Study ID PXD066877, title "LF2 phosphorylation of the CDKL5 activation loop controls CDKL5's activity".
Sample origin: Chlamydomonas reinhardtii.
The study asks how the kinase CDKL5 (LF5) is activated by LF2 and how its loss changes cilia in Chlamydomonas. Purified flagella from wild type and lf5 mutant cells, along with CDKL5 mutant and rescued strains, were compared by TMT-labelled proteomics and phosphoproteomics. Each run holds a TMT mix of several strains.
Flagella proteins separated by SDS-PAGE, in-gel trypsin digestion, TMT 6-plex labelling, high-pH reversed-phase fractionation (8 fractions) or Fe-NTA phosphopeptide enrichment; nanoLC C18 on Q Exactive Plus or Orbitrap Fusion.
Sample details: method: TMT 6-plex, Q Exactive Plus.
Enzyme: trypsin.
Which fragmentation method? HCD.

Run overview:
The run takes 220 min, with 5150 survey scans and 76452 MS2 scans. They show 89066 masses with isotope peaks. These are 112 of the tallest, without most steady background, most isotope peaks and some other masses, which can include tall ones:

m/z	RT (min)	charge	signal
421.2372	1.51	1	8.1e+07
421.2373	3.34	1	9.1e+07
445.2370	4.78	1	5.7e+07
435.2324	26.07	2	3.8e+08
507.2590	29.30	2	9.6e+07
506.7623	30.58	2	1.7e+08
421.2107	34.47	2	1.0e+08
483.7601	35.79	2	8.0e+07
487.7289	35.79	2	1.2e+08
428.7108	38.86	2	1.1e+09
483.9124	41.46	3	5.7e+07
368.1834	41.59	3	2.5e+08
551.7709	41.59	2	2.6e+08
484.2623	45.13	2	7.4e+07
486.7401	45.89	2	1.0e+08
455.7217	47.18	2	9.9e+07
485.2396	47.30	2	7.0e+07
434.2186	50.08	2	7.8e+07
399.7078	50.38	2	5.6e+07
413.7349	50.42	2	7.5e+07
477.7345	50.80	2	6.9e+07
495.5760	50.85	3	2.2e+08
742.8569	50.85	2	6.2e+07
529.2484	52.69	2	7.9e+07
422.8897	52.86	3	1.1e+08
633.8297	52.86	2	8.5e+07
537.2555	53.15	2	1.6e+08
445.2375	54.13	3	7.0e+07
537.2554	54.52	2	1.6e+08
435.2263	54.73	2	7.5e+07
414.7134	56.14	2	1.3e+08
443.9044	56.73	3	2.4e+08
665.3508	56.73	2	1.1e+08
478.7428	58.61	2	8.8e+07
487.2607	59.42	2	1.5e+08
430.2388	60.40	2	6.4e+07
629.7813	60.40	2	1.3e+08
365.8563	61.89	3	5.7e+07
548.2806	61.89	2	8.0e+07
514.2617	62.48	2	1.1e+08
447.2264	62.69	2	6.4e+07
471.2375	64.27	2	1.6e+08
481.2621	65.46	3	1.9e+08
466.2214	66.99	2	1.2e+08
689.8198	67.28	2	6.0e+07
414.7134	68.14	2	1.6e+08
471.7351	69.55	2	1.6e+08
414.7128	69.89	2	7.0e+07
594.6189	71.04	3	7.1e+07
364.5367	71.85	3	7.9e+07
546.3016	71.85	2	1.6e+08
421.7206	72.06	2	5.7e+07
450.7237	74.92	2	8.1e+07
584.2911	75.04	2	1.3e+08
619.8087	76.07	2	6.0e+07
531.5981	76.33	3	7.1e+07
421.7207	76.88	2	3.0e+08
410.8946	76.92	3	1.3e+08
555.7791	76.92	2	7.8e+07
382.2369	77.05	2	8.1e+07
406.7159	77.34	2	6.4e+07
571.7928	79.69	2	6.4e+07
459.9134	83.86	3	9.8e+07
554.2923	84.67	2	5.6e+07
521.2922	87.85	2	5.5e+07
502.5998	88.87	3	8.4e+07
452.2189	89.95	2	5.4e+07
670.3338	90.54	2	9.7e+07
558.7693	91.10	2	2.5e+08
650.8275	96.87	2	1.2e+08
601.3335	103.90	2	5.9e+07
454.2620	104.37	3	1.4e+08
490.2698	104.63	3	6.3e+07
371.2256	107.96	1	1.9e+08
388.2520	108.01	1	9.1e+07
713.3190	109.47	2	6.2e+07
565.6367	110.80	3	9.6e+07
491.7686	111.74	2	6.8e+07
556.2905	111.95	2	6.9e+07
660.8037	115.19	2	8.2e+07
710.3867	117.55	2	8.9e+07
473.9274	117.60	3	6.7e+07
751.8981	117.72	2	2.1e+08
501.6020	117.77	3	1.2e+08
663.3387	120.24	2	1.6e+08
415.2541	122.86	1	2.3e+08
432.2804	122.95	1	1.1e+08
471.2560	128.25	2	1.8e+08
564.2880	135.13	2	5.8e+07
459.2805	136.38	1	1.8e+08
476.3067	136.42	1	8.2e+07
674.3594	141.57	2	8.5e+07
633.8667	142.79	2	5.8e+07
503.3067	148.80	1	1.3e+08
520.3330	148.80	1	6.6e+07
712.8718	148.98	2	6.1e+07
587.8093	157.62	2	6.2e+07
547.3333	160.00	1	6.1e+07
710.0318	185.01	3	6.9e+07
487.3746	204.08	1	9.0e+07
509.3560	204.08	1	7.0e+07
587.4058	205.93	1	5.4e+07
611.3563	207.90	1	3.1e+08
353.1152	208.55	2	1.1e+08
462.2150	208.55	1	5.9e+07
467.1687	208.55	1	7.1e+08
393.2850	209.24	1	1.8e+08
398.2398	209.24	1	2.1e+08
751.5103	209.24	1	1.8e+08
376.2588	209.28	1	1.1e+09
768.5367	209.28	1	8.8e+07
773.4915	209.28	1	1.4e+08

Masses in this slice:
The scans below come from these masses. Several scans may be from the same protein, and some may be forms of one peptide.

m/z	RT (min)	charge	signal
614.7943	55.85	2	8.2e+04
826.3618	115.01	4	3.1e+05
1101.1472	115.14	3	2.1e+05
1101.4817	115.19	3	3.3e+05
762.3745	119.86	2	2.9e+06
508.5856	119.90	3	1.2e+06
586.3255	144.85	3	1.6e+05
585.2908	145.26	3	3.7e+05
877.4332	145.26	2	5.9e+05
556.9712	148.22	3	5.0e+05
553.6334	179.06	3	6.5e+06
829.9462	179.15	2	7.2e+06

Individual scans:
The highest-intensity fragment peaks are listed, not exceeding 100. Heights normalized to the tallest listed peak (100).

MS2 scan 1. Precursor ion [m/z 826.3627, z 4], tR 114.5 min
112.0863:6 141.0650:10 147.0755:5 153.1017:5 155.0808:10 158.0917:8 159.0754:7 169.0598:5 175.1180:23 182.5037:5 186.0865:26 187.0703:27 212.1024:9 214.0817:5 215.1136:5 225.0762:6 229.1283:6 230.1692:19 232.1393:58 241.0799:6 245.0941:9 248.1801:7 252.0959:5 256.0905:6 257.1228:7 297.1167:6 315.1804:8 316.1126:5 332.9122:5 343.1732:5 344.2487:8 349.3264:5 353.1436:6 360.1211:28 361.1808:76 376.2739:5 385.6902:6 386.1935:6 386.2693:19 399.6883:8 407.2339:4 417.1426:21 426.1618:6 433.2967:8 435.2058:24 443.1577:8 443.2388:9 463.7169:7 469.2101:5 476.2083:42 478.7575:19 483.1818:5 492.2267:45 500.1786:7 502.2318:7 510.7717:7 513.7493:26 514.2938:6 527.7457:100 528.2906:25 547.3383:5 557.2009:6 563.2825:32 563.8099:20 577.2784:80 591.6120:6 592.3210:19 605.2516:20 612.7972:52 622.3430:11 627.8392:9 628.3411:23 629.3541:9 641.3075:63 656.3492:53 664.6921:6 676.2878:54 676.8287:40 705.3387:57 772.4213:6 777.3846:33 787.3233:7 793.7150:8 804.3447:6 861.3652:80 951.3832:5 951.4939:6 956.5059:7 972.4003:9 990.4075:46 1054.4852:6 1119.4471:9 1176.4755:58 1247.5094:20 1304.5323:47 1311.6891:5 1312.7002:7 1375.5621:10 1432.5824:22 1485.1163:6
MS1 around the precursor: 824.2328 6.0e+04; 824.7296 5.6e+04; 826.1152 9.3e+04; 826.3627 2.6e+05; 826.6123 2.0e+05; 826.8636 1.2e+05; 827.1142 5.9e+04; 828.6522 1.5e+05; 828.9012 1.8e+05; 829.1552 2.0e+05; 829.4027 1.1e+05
Peak annotations: {"112.0863": "imm R-NH3", "141.0650": "internal SA-H2O", "155.0808": "internal GP", "158.0917": "y1-NH3", "159.0754": "internal SA", "169.0598": "internal GE-H2O", "175.1180": "y1", "186.0865": "internal GQ", "187.0703": "internal GE", "215.1136": "y2-NH3", "230.1692": "intact tag", "232.1393": "y2", "245.0941": "internal PM(ox)", "257.1228": "internal GQA", "315.1804": "b4-H3PO4++", "316.1126": "internal GEE", "343.1732": "y3-H2O", "360.1211": "internal PM(ox)D", "361.1808": "y3", "386.2693": "b1", "399.6883": "b5++", "417.1426": "internal GPM(ox)D", "435.2058": "b6++", "443.2388": "b8-H3PO4++", "463.7169": "b7++", "476.2083": "y4", "478.7575": "b9-H3PO4++", "492.2267": "b8++", "527.7457": "b9++", "528.2906": "b10-H3PO4++", "563.8099": "b11-H3PO4++", "577.2784": "b10++", "592.3210": "b12-H3PO4++", "605.2516": "y5", "612.7972": "b11++", "627.8392": "b13-H3PO4++", "628.3411": "b13-H3PO4++ M+1", "629.3541": "b4-H3PO4", "641.3075": "b12++", "656.3492": "b14-H3PO4++", "676.2878": "y6", "676.8287": "b13++", "705.3387": "b14++", "787.3233": "y7-NH3", "804.3447": "y7", "861.3652": "y8", "956.5059": "b9-H3PO4", "972.4003": "y9-H2O", "990.4075": "y9", "1054.4852": "b9", "1119.4471": "y10", "1176.4755": "y11", "1247.5094": "y12", "1304.5323": "y13", "1311.6891": "b14-H3PO4", "1312.7002": "b14-H3PO4 M+1", "1375.5621": "y14", "1432.5824": "y15"}
Top candidate: (tmt)-RSS(ph)SAAGGAVAGAGPM(ox)DTGAGAGEEGQAEDEGR via the M+1 peak
Confidence: 40%
Other candidates: (tmt)-RSSS(ph)AAGGAVAGAGPM(ox)DTGAGAGEEGQAEDEGR via the M+1 peak (35%); (tmt)-RS(ph)SSAAGGAVAGAGPM(ox)DTGAGAGEEGQAEDEGR via the M+1 peak (20%)
Localization is not certain.

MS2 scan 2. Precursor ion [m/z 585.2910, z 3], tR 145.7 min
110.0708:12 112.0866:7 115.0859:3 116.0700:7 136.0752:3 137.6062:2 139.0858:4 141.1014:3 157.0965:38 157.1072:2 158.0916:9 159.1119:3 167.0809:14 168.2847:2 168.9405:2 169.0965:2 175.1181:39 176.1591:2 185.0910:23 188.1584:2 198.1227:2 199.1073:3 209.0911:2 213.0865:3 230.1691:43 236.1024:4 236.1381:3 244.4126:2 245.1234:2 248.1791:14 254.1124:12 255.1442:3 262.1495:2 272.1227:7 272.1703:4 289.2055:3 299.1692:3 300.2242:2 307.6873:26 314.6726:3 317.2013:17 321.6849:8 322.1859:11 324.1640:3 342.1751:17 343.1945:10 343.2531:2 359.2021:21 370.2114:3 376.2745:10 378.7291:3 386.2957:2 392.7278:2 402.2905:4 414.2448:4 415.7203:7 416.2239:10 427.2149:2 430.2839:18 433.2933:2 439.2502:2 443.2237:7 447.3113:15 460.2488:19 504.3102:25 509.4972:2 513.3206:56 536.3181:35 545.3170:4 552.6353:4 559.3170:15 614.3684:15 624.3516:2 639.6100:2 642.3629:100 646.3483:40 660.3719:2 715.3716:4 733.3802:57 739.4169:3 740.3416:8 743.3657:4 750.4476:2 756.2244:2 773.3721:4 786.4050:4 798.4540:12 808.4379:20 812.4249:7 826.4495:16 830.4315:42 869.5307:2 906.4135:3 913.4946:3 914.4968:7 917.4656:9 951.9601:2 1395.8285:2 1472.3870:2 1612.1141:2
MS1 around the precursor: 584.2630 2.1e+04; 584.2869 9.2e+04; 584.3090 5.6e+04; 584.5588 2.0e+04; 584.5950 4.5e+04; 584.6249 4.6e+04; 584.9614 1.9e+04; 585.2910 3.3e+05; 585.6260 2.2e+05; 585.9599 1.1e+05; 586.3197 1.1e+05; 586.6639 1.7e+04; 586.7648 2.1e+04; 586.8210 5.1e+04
Peak annotations: {"112.0866": "imm R-NH3", "157.0965": "internal PS-CO", "157.1072": "y1-H2O", "158.0916": "y1-NH3", "167.0809": "internal PS-H2O", "175.1181": "y1", "185.0910": "internal PS", "199.1073": "internal TP", "230.1691": "intact tag", "245.1234": "y2-NH3", "254.1124": "internal SPS-H2O", "262.1495": "y2", "272.1227": "internal SPS", "289.2055": "a1", "314.6726": "y6-H2O++", "317.2013": "b1", "342.1751": "y3-NH3", "359.2021": "y3", "402.2905": "a2", "415.7203": "y8++", "430.2839": "b2", "443.2237": "y4-NH3", "460.2488": "y4", "513.3206": "b3-H3PO4", "559.3170": "y5", "642.3629": "b4-H3PO4", "646.3483": "y6", "715.3716": "y7-H2O", "733.3802": "y7", "739.4169": "b5-H3PO4", "740.3416": "b4", "812.4249": "y8-H2O", "826.4495": "b6-H3PO4", "830.4315": "y8", "906.4135": "b6-H2O", "917.4656": "y9"}
Top candidate: (tmt)-SLT(ph)EPSPSSVTPSR
Confidence: 99%
Other candidates: -

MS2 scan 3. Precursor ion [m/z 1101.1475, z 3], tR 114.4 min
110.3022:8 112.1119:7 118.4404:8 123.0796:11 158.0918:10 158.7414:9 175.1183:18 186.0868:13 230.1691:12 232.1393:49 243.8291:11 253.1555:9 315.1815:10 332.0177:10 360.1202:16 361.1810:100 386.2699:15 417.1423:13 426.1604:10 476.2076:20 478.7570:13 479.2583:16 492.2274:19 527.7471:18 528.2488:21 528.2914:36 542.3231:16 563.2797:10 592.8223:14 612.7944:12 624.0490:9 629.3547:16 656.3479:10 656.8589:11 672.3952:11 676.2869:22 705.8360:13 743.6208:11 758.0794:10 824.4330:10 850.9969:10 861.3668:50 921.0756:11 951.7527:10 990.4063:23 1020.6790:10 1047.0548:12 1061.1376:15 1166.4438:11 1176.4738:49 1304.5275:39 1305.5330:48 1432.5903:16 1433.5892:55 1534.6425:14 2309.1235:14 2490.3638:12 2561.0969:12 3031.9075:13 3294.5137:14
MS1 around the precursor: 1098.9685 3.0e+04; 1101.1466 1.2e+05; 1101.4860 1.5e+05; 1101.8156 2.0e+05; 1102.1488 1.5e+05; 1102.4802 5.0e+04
Peak annotations: {"158.0918": "y1-NH3", "175.1183": "y1", "186.0868": "internal GQ", "230.1691": "intact tag", "232.1393": "y2", "315.1815": "b4-H3PO4++", "360.1202": "internal PM(ox)D", "361.1810": "y3", "386.2699": "b1", "417.1423": "internal GPM(ox)D", "476.2076": "y4", "478.7570": "b9-H3PO4++", "492.2274": "b8++", "527.7471": "b9++", "528.2488": "b9++ M+1", "528.2914": "b10-H3PO4++", "542.3231": "b3-H3PO4", "612.7944": "b11++", "629.3547": "b4-H3PO4", "656.3479": "b14-H3PO4++", "676.2869": "y6", "861.3668": "y8", "990.4063": "y9", "1176.4738": "y11", "1304.5275": "y13", "1305.5330": "y13 M+1", "1432.5903": "y15"}
Top candidate: (tmt)-RSS(ph)SAAGGAVAGAGPM(ox)DTGAGAGEEGQAEDEGR
Confidence: 50%
Other candidates: (tmt)-RSSS(ph)AAGGAVAGAGPM(ox)DTGAGAGEEGQAEDEGR (30%); (tmt)-RS(ph)SSAAGGAVAGAGPM(ox)DTGAGAGEEGQAEDEGR (20%)
Localization is not certain.

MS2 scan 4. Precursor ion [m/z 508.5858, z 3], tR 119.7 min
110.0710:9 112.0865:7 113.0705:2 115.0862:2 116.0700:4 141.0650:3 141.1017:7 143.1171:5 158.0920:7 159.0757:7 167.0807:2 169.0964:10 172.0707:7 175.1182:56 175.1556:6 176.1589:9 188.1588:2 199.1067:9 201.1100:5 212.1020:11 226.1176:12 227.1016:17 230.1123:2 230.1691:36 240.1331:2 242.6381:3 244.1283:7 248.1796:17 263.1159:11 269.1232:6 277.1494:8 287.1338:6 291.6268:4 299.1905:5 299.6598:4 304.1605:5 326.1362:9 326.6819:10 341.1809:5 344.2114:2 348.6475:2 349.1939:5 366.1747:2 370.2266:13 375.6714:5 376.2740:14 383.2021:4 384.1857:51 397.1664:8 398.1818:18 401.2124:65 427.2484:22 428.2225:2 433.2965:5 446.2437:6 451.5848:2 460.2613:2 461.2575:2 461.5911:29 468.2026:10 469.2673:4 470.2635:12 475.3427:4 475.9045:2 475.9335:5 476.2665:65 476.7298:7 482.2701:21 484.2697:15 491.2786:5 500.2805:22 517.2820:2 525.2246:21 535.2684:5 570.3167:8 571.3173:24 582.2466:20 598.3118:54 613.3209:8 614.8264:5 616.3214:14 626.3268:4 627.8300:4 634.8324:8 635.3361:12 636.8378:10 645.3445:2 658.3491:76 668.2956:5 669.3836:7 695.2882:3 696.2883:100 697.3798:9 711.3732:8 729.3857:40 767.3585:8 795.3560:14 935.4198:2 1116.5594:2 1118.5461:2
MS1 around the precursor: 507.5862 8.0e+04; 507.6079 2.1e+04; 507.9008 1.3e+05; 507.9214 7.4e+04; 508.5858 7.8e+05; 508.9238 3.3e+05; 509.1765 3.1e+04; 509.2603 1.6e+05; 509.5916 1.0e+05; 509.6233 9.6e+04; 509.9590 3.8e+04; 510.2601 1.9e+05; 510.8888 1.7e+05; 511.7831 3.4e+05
Peak annotations: {"112.0865": "imm R-NH3", "141.0650": "internal AS-H2O", "158.0920": "y1-NH3", "159.0757": "internal AS", "172.0707": "internal GN", "175.1182": "y1", "199.1067": "internal PE-CO", "201.1100": "y3++", "212.1020": "internal ASA-H2O", "227.1016": "internal PE", "230.1123": "internal ASA", "230.1691": "intact tag", "287.1338": "y2-NH3", "304.1605": "y2", "370.2266": "b2-H3PO4", "383.2021": "y3-H2O", "384.1857": "y3-NH3", "397.1664": "b1", "401.2124": "y3", "427.2484": "b3-H3PO4", "468.2026": "b2", "482.2701": "y4-H2O", "484.2697": "b4-H3PO4", "500.2805": "y4", "525.2246": "b3", "571.3173": "y5", "582.2466": "b4", "598.3118": "b5-H3PO4", "658.3491": "y6", "668.2956": "a5", "696.2883": "b5", "697.3798": "b6-H3PO4", "711.3732": "y7-H2O", "729.3857": "y7", "767.3585": "a6", "795.3560": "b6", "935.4198": "b8-H2O"}
Top candidate: (tmt)-S(ph)AGGNVASAVPER
Confidence: 99%
Other candidates: -

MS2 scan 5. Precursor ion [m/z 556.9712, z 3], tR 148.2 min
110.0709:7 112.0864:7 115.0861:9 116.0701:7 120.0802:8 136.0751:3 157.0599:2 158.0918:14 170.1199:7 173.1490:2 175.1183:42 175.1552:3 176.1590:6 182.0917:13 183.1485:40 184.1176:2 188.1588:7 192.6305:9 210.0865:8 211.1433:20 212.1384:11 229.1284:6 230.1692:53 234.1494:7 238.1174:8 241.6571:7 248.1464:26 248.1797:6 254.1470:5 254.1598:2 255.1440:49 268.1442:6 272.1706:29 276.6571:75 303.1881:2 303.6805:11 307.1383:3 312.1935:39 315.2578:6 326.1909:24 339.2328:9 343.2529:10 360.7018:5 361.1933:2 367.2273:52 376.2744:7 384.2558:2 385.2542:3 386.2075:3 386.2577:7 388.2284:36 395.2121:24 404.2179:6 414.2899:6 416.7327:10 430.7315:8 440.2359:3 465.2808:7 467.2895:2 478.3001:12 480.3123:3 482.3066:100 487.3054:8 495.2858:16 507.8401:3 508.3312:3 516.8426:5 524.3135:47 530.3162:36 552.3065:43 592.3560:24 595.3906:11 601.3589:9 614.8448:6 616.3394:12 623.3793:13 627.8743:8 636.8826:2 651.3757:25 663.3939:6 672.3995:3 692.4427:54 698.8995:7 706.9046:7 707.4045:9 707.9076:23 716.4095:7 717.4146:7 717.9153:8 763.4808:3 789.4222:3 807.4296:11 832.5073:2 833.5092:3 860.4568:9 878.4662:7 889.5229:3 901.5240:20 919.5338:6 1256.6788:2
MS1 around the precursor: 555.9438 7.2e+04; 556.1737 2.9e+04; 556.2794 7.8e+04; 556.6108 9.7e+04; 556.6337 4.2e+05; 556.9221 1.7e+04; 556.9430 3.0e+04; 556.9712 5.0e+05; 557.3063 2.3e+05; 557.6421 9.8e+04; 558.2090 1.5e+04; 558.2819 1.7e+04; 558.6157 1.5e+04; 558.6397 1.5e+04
Peak annotations: {"110.0709": "imm H", "112.0864": "imm R-NH3", "158.0918": "y1-NH3", "175.1183": "y1", "183.1485": "internal PL-CO", "184.1176": "b1++", "211.1433": "internal PL", "230.1692": "intact tag", "241.6571": "y4++", "248.1464": "b2++", "254.1598": "y2-H2O", "255.1440": "y2-NH3", "268.1442": "b3-NH3++", "272.1706": "y2", "276.6571": "b3++", "326.1909": "b4++", "339.2328": "a1", "360.7018": "b5-H3PO4++", "367.2273": "b1", "385.2542": "y3", "404.2179": "b6-H3PO4++", "465.2808": "y4-NH3", "467.2895": "a2", "482.3066": "y4", "495.2858": "b2", "524.3135": "a3", "552.3065": "b3", "595.3906": "y5", "623.3793": "a4", "651.3757": "b4", "692.4427": "y6", "763.4808": "y7", "807.4296": "b6-H3PO4", "832.5073": "y8-H2O", "833.5092": "y8-H2O M+1", "878.4662": "b7-H3PO4", "919.5338": "y9-H3PO4"}
Top candidate: (tmt)-HQGVS(ph)SAPLPLPR via the M+1 peak
Confidence: 75%
Other candidates: (tmt)-HQGVSS(ph)APLPLPR via the M+1 peak (15%)
Localization is not certain.

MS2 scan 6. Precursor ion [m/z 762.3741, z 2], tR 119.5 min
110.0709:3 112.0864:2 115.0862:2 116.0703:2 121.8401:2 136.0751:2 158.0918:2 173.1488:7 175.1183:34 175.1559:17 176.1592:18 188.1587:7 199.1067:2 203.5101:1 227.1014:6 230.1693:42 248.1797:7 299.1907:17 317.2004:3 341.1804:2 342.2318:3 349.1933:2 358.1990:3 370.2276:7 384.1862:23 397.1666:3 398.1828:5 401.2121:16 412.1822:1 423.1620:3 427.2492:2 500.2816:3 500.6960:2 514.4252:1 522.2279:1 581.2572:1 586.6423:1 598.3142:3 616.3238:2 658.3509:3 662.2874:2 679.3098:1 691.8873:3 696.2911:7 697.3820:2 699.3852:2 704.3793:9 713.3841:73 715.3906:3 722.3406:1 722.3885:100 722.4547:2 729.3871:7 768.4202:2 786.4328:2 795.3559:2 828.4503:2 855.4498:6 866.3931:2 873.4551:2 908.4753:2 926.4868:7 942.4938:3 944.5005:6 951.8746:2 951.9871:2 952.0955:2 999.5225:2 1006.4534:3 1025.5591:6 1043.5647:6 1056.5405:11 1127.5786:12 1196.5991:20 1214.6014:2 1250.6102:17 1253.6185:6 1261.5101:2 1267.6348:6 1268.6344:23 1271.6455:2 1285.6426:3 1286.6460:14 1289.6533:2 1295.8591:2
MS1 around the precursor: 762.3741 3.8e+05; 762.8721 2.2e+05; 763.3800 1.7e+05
The same neutral mass as scan 4, in a different charge state and at about the same time. The peaks in common include that scan's b1, b5, b6, y1, y3, y4, y6 and y7.
Peak annotations: {"112.0864": "imm R-NH3", "158.0918": "y1-NH3", "175.1183": "y1", "230.1693": "intact tag", "370.2276": "b2-H3PO4", "384.1862": "y3-NH3", "397.1666": "b1", "401.2121": "y3", "427.2492": "b3-H3PO4", "500.2816": "y4", "598.3142": "b5-H3PO4", "658.3509": "y6", "696.2911": "b5", "697.3820": "b6-H3PO4", "713.3841": "parent-H3PO4++", "729.3871": "y7", "768.4202": "b7-H3PO4", "795.3559": "b6", "828.4503": "y8", "855.4498": "b8-H3PO4", "866.3931": "b7", "926.4868": "b9-H3PO4", "942.4938": "y9", "999.5225": "y10", "1006.4534": "b9-H2O", "1025.5591": "b10-H3PO4", "1056.5405": "y11", "1127.5786": "y12"}
Top candidate: (tmt)-S(ph)AGGNVASAVPER
Confidence: 99%
Other candidates: -

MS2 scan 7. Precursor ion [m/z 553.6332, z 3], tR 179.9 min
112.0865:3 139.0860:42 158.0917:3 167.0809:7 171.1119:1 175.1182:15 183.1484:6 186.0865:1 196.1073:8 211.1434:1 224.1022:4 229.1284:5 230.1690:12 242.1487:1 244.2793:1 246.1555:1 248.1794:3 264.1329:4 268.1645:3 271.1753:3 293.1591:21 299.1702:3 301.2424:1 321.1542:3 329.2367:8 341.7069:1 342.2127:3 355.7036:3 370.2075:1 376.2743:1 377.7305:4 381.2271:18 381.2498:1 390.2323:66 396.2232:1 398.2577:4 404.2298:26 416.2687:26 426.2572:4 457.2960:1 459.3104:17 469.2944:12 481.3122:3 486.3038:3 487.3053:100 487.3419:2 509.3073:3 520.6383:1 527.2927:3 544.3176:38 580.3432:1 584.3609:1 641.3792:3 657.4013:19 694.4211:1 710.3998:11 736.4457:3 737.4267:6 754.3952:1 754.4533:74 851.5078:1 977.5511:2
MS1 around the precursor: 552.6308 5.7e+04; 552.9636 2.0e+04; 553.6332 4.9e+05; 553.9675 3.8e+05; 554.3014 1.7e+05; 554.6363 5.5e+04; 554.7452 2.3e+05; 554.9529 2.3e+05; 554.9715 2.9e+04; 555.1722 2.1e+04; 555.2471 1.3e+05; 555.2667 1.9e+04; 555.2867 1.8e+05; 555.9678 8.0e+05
Peak annotations: {"112.0865": "imm R-NH3", "158.0917": "y1-NH3", "171.1119": "internal LG", "175.1182": "y1", "183.1484": "internal PL-CO", "186.0865": "internal GAG", "211.1434": "internal PL", "229.1284": "y2-NH3", "230.1690": "intact tag", "242.1487": "internal LGA", "246.1555": "y2", "268.1645": "internal PLG", "299.1702": "internal LGAG", "301.2424": "a1", "329.2367": "b1", "342.2127": "y3-NH3", "377.7305": "y8++", "396.2232": "internal PLGAG", "398.2577": "b2-H2O", "416.2687": "b2", "426.2572": "y9++", "459.3104": "a3", "469.2944": "b3-H2O", "487.3053": "b3", "509.3073": "internal PLGAGL", "527.2927": "y6-NH3", "544.3176": "y6", "584.3609": "b4", "641.3792": "b5", "657.4013": "y7", "710.3998": "b6-H3PO4", "737.4267": "y8-NH3", "754.4533": "y8", "851.5078": "y9", "977.5511": "y11-H3PO4"}
Top candidate: (tmt)-VSAPGS(ph)PPLGAGLAR
Confidence: 90%
Other candidates: (tmt)-VSAPGS(ph)PPLAGGLAR (10%)
Two adjacent residues could be the other way round.

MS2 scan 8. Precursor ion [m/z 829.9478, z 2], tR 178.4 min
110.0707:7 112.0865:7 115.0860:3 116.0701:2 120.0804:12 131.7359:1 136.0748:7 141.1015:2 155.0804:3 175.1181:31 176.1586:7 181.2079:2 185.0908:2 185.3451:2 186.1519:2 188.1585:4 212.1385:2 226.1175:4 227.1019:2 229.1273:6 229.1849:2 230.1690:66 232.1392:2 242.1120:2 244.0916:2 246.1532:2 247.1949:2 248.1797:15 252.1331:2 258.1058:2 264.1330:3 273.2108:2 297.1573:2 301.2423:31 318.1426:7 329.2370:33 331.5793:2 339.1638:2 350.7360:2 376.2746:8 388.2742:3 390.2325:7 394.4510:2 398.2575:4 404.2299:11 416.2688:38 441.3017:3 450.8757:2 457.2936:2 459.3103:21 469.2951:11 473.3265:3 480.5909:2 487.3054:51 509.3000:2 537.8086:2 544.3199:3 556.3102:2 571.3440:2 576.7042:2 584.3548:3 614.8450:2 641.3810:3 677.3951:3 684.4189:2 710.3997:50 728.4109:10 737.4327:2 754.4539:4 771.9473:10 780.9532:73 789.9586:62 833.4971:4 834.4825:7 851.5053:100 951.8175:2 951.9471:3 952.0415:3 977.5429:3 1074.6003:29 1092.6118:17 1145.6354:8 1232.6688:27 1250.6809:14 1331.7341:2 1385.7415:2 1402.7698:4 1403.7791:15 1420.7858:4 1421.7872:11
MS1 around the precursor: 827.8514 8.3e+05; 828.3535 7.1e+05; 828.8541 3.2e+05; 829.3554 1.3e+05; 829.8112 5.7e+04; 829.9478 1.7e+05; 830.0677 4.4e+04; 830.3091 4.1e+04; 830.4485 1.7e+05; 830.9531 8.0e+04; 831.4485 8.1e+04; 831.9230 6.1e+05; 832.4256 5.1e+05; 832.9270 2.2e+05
The same neutral mass as scan 7, in a different charge state, but 2 min earlier. The peaks in common include that scan's b3, b4, b5, y1, y2, y6, y8 and y9.
Peak annotations: {"112.0865": "imm R-NH3", "155.0804": "internal PG", "175.1181": "y1", "226.1175": "internal APG", "229.1273": "y2-NH3", "230.1690": "intact tag", "246.1532": "y2", "301.2423": "a1", "329.2370": "b1", "388.2742": "a2", "398.2575": "b2-H2O", "416.2688": "b2", "459.3103": "a3", "469.2951": "b3-H2O", "487.3054": "b3", "537.8086": "y12-H3PO4++", "544.3199": "y6", "584.3548": "b4", "641.3810": "b5", "710.3997": "b6-H3PO4", "737.4327": "y8-NH3", "754.4539": "y8", "780.9532": "parent-H3PO4++", "834.4825": "y9-NH3", "851.5053": "y9", "977.5429": "y11-H3PO4", "1074.6003": "b10-H3PO4", "1232.6688": "y14-H3PO4"}
Top candidate: (tmt)-VSAPGS(ph)PPLGAGLAR
Confidence: 60%
Other candidates: (tmt)-VSAPGS(ph)PPLAGGLAR (40%)
Two adjacent residues could be the other way round.

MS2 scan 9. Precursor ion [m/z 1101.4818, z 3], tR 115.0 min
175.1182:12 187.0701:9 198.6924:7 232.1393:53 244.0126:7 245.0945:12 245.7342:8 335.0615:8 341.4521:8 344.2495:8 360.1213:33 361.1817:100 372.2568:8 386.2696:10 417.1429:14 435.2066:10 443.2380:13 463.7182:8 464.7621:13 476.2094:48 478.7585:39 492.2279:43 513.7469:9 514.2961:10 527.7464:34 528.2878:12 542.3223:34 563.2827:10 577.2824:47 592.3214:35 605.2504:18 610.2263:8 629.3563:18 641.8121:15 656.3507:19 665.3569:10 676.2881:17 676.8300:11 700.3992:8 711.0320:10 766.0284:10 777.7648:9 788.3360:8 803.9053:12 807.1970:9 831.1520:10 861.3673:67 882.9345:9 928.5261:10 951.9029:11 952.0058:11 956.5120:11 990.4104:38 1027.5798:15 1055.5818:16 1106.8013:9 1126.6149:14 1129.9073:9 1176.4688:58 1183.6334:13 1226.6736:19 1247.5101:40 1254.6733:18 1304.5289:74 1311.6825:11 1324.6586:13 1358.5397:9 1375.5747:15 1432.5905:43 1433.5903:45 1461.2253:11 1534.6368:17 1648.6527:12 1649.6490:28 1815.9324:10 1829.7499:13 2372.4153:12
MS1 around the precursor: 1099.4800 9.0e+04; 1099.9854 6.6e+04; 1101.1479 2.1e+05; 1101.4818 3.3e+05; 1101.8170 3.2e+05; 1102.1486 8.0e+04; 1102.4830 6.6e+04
Peak annotations: {"175.1182": "y1", "187.0701": "internal GE", "232.1393": "y2", "245.0945": "internal PM(ox)", "360.1213": "internal PM(ox)D", "361.1817": "y3", "386.2696": "b1", "417.1429": "internal GPM(ox)D", "435.2066": "b6++", "443.2380": "b8-H3PO4++", "463.7182": "b7++", "476.2094": "y4", "478.7585": "b9-H3PO4++", "492.2279": "b8++", "527.7464": "b9++", "528.2878": "b10-H3PO4++", "542.3223": "b3-H3PO4", "577.2824": "b10++", "592.3214": "b12-H3PO4++", "605.2504": "y5", "629.3563": "b4-H3PO4", "656.3507": "b14-H3PO4++", "676.2881": "y6", "676.8300": "b13++", "700.3992": "b5-H3PO4", "861.3673": "y8", "956.5120": "b9-H3PO4", "990.4104": "y9", "1055.5818": "b10-H3PO4", "1126.6149": "b11-H3PO4", "1176.4688": "y11", "1183.6334": "b12-H3PO4", "1247.5101": "y12", "1254.6733": "b13-H3PO4", "1304.5289": "y13", "1311.6825": "b14-H3PO4", "1358.5397": "y14-NH3", "1375.5747": "y14", "1432.5905": "y15", "1433.5903": "y15 M+1", "1648.6527": "y17", "1649.6490": "y17 M+1"}
Top candidate: (tmt)-RSS(ph)SAAGGAVAGAGPM(ox)DTGAGAGEEGQAEDEGR via the M+1 peak
Confidence: 35%
Other candidates: (tmt)-RS(ph)SSAAGGAVAGAGPM(ox)DTGAGAGEEGQAEDEGR via the M+1 peak (35%); (tmt)-RSSS(ph)AAGGAVAGAGPM(ox)DTGAGAGEEGQAEDEGR via the M+1 peak (25%)
Localization is not certain.

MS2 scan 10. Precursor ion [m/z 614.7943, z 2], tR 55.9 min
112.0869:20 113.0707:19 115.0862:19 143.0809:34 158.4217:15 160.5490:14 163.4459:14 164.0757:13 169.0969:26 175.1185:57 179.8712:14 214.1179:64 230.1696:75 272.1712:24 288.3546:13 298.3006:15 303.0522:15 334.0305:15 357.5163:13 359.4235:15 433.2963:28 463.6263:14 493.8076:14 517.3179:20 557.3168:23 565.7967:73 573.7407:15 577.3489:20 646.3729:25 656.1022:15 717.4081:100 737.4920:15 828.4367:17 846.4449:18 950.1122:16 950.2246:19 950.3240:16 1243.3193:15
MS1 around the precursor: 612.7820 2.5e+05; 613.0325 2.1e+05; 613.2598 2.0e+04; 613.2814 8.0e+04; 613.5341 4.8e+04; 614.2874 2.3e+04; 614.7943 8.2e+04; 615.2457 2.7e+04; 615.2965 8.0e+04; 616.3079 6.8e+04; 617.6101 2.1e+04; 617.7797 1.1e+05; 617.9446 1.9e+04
Peak annotations: nothing assigned
Top candidate: not identified

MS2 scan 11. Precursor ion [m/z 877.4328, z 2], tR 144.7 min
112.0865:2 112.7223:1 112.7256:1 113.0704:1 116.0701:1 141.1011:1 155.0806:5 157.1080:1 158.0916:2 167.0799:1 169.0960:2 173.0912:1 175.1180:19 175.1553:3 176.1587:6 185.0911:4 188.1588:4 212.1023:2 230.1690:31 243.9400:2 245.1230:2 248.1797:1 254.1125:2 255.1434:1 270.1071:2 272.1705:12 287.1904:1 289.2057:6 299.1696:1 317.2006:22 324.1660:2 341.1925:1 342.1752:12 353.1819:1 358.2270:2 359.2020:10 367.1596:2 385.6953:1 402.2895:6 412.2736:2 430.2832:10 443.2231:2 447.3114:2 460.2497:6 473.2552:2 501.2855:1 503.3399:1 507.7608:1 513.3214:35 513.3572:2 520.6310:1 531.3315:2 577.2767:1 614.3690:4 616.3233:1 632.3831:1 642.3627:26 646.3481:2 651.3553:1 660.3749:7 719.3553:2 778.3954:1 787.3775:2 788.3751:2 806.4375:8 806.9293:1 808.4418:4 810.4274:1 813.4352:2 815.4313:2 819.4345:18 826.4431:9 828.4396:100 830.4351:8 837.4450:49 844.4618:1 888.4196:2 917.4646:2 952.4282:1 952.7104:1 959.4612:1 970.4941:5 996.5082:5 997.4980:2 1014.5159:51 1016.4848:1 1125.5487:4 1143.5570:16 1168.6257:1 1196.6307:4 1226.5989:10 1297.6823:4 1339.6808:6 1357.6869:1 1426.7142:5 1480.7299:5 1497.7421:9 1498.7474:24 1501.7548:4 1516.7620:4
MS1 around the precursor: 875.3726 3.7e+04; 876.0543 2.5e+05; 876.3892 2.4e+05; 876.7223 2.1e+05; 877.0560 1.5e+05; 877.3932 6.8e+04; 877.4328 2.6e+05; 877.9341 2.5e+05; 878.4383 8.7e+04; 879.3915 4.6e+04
The same neutral mass as scan 2, at another charge. The peaks in common include that scan's b1, b2, y1, y3, y4, y6, y8 and y9.
Peak annotations: {"112.0865": "imm R-NH3", "157.1080": "y1-H2O", "158.0916": "y1-NH3", "167.0799": "internal PS-H2O", "175.1180": "y1", "185.0911": "internal PS", "230.1690": "intact tag", "245.1230": "y2-NH3", "289.2057": "a1", "317.2006": "b1", "341.1925": "y3-H2O", "342.1752": "y3-NH3", "359.2020": "y3", "402.2895": "a2", "412.2736": "b2-H2O", "430.2832": "b2", "443.2231": "y4-NH3", "460.2497": "y4", "507.7608": "y10++", "513.3214": "b3-H3PO4", "642.3627": "b4-H3PO4", "646.3481": "y6", "826.4431": "b6-H3PO4", "828.4396": "parent-H3PO4++", "830.4351": "y8", "917.4646": "y9", "996.5082": "y10-H2O", "997.4980": "y10-NH3", "1014.5159": "y10", "1125.5487": "y11-H2O", "1143.5570": "y11", "1196.6307": "b10-H3PO4", "1226.5989": "y12-H3PO4", "1297.6823": "b11-H3PO4", "1339.6808": "y13-H3PO4"}
Top candidate: (tmt)-SLT(ph)EPSPSSVTPSR
Confidence: 99%
Other candidates: -

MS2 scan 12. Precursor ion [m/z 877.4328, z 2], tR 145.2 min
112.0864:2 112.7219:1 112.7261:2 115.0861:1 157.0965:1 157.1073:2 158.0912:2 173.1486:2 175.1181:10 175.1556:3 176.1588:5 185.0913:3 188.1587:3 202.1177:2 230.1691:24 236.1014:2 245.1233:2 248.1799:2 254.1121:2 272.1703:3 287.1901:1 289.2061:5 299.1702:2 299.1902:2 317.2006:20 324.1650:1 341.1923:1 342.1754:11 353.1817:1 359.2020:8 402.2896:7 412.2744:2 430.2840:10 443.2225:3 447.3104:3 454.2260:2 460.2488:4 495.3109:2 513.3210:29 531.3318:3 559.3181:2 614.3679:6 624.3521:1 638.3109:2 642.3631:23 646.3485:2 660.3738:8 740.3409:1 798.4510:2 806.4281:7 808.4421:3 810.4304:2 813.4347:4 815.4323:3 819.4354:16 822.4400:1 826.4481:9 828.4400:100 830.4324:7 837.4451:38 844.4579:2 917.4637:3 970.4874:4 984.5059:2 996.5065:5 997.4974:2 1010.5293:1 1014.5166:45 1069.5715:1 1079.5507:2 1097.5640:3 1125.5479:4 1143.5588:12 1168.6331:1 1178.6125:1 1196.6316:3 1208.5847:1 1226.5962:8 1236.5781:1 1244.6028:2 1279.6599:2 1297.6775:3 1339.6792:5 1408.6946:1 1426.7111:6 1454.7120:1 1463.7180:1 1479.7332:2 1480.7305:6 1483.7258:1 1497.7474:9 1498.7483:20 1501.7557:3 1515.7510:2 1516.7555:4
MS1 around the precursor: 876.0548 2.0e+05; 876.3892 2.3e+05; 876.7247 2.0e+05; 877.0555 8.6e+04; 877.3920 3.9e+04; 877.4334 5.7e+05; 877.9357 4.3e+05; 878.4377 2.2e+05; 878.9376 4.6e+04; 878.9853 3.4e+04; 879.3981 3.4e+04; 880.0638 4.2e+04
The same precursor as scan 11. The peaks in common include scan 11's y1, y3, y4, y6, y8, y9, y10 and y11.
Peak annotations: {"112.0864": "imm R-NH3", "157.0965": "internal PS-CO", "157.1073": "y1-H2O", "158.0912": "y1-NH3", "175.1181": "y1", "185.0913": "internal PS", "230.1691": "intact tag", "245.1233": "y2-NH3", "289.2061": "a1", "317.2006": "b1", "341.1923": "y3-H2O", "342.1754": "y3-NH3", "359.2020": "y3", "402.2896": "a2", "412.2744": "b2-H2O", "430.2840": "b2", "443.2225": "y4-NH3", "460.2488": "y4", "513.3210": "b3-H3PO4", "559.3181": "y5", "642.3631": "b4-H3PO4", "646.3485": "y6", "740.3409": "b4", "826.4481": "b6-H3PO4", "828.4400": "parent-H3PO4++", "830.4324": "y8", "917.4637": "y9", "996.5065": "y10-H2O", "997.4974": "y10-NH3", "1010.5293": "b8-H3PO4", "1014.5166": "y10", "1097.5640": "b9-H3PO4", "1125.5479": "y11-H2O", "1143.5588": "y11", "1196.6316": "b10-H3PO4", "1226.5962": "y12-H3PO4", "1297.6775": "b11-H3PO4", "1339.6792": "y13-H3PO4"}
Top candidate: (tmt)-SLT(ph)EPSPSSVTPSR
Confidence: 99%
Other candidates: -

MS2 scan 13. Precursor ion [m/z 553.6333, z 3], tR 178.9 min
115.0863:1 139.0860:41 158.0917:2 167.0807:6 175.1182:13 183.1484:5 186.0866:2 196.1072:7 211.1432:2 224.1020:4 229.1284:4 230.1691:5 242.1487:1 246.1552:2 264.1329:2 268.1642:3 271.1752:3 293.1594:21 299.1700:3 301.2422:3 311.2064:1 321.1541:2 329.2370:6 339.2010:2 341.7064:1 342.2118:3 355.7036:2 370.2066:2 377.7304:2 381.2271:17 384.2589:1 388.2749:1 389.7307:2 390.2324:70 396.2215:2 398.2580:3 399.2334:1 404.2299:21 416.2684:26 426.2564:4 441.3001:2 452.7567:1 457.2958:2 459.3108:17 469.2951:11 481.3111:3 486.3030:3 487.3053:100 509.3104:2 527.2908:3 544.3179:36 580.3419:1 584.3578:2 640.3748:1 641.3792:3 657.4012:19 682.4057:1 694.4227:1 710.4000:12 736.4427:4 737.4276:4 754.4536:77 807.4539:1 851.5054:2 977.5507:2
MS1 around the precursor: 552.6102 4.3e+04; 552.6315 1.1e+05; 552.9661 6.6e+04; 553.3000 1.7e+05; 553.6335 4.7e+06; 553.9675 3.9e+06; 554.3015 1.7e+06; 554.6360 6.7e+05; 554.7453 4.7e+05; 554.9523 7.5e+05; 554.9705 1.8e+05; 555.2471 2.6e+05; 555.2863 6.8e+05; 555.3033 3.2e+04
Same precursor as scan 7. Shared peaks include scan 7's y1, y2, y6, y7, y8, y8++, y9 and y9++.
Peak annotations: {"158.0917": "y1-NH3", "175.1182": "y1", "183.1484": "internal PL-CO", "186.0866": "internal GAG", "211.1432": "internal PL", "229.1284": "y2-NH3", "230.1691": "intact tag", "242.1487": "internal LGA", "246.1552": "y2", "268.1642": "internal PLG", "299.1700": "internal LGAG", "301.2422": "a1", "329.2370": "b1", "339.2010": "internal PLGA", "342.2118": "y3-NH3", "377.7304": "y8++", "388.2749": "a2", "396.2215": "internal PLGAG", "398.2580": "b2-H2O", "399.2334": "y4-NH3", "416.2684": "b2", "426.2564": "y9++", "459.3108": "a3", "469.2951": "b3-H2O", "487.3053": "b3", "527.2908": "y6-NH3", "544.3179": "y6", "584.3578": "b4", "640.3748": "y7-NH3", "641.3792": "b5", "657.4012": "y7", "710.4000": "b6-H3PO4", "737.4276": "y8-NH3", "754.4536": "y8", "807.4539": "b7-H3PO4", "851.5054": "y9", "977.5507": "y11-H3PO4"}
Top candidate: (tmt)-VSAPGS(ph)PPLGAGLAR
Confidence: 90%
Other candidates: (tmt)-VSAPGS(ph)PPLAGGLAR (5%)
Two adjacent residues could be the other way round.

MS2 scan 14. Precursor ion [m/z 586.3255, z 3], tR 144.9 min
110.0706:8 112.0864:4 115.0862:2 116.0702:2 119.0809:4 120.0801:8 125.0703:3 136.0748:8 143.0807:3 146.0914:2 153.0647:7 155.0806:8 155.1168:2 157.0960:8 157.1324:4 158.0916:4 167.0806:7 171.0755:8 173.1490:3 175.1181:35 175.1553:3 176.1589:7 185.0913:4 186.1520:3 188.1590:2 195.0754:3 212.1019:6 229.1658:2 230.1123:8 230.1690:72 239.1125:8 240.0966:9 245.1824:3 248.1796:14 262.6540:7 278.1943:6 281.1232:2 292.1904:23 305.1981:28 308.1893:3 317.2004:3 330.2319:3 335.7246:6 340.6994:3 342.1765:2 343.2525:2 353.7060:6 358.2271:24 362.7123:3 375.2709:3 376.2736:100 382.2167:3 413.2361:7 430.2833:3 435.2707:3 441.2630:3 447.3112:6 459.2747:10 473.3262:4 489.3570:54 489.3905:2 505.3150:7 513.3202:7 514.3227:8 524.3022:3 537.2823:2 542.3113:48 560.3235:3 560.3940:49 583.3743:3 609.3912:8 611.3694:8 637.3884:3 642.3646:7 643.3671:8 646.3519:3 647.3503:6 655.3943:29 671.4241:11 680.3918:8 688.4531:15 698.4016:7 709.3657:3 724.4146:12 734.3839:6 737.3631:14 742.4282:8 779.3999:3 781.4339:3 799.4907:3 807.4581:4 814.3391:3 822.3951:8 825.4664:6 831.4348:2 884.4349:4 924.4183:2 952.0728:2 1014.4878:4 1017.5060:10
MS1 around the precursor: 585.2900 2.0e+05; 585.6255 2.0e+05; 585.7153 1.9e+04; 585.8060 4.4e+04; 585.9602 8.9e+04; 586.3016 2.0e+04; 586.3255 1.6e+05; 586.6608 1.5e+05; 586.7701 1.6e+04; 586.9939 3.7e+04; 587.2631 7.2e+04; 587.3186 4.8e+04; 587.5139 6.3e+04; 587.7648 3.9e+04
Peak annotations: {"230.1690": "intact tag", "245.1824": "y2++", "330.2319": "a1", "358.2271": "b1", "376.2736": "y1", "441.2630": "b2-H2O", "459.2747": "b2", "489.3570": "y2", "542.3113": "b3-H3PO4", "560.3940": "y3", "655.3943": "b4-H3PO4", "671.4241": "y4-NH3", "688.4531": "y4", "742.4282": "b5-H3PO4", "799.4907": "y5-NH3", "822.3951": "b5-H2O", "924.4183": "b6-NH3"}
Top candidate: (tmt)-QTT(ph)LSTQQAIK(tmt)
Confidence: 70%
Other candidates: (tmt)-QTTLS(ph)TQQAIK(tmt) (25%)
Localization is not certain.

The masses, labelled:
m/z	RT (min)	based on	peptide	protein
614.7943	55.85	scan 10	unknown	-
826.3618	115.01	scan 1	(tmt)-RSS(ph)SAAGGAVAGAGPM(ox)DTGAGAGEEGQAEDEGR via the M+1 peak (site uncertain)	CBS domain-containing protein (A0A2K3E328)
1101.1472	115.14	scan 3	(tmt)-RSS(ph)SAAGGAVAGAGPM(ox)DTGAGAGEEGQAEDEGR (site uncertain)	CBS domain-containing protein (A0A2K3E328)
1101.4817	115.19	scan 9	(tmt)-RSS(ph)SAAGGAVAGAGPM(ox)DTGAGAGEEGQAEDEGR via the M+1 peak (site uncertain)	CBS domain-containing protein (A0A2K3E328)
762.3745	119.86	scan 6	(tmt)-S(ph)AGGNVASAVPER	Protein kinase domain-containing protein (A0A2K3DZ05)
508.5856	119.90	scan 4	(tmt)-S(ph)AGGNVASAVPER	Protein kinase domain-containing protein (A0A2K3DZ05)
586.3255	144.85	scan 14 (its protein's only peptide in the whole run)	(tmt)-QTT(ph)LSTQQAIK(tmt) (site uncertain)	PGG domain-containing protein (A8IY23) (rests on one peptide)
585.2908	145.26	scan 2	(tmt)-SLT(ph)EPSPSSVTPSR	Protein kinase domain-containing protein (A0A2K3DZ05)
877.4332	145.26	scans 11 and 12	(tmt)-SLT(ph)EPSPSSVTPSR	Protein kinase domain-containing protein (A0A2K3DZ05)
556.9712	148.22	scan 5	(tmt)-HQGVS(ph)SAPLPLPR via the M+1 peak (site uncertain)	Protein kinase domain-containing protein (A0A2K3DZ05)
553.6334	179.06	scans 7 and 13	(tmt)-VSAPGS(ph)PPLGAGLAR	CBS domain-containing protein (A0A2K3E328)
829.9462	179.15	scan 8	(tmt)-VSAPGS(ph)PPLGAGLAR (uncertain)	CBS domain-containing protein (A0A2K3E328), if the peptide is right

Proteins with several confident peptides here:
- Scans 1, 3, 7, 9 and 13: 2 peptides of CBS domain-containing protein (CHLRE_02g112600v5, A0A2K3E328). These scans cover residues 327-374 of its 442 residues. Scan 8 may belong here too.
- Scans 2, 4, 5, 6, 11 and 12: 3 peptides of Protein kinase domain-containing protein (CHLRE_03g205950v5, A0A2K3DZ05). These scans cover residues 25-38, 442-454 and 489-501 of its 512 residues.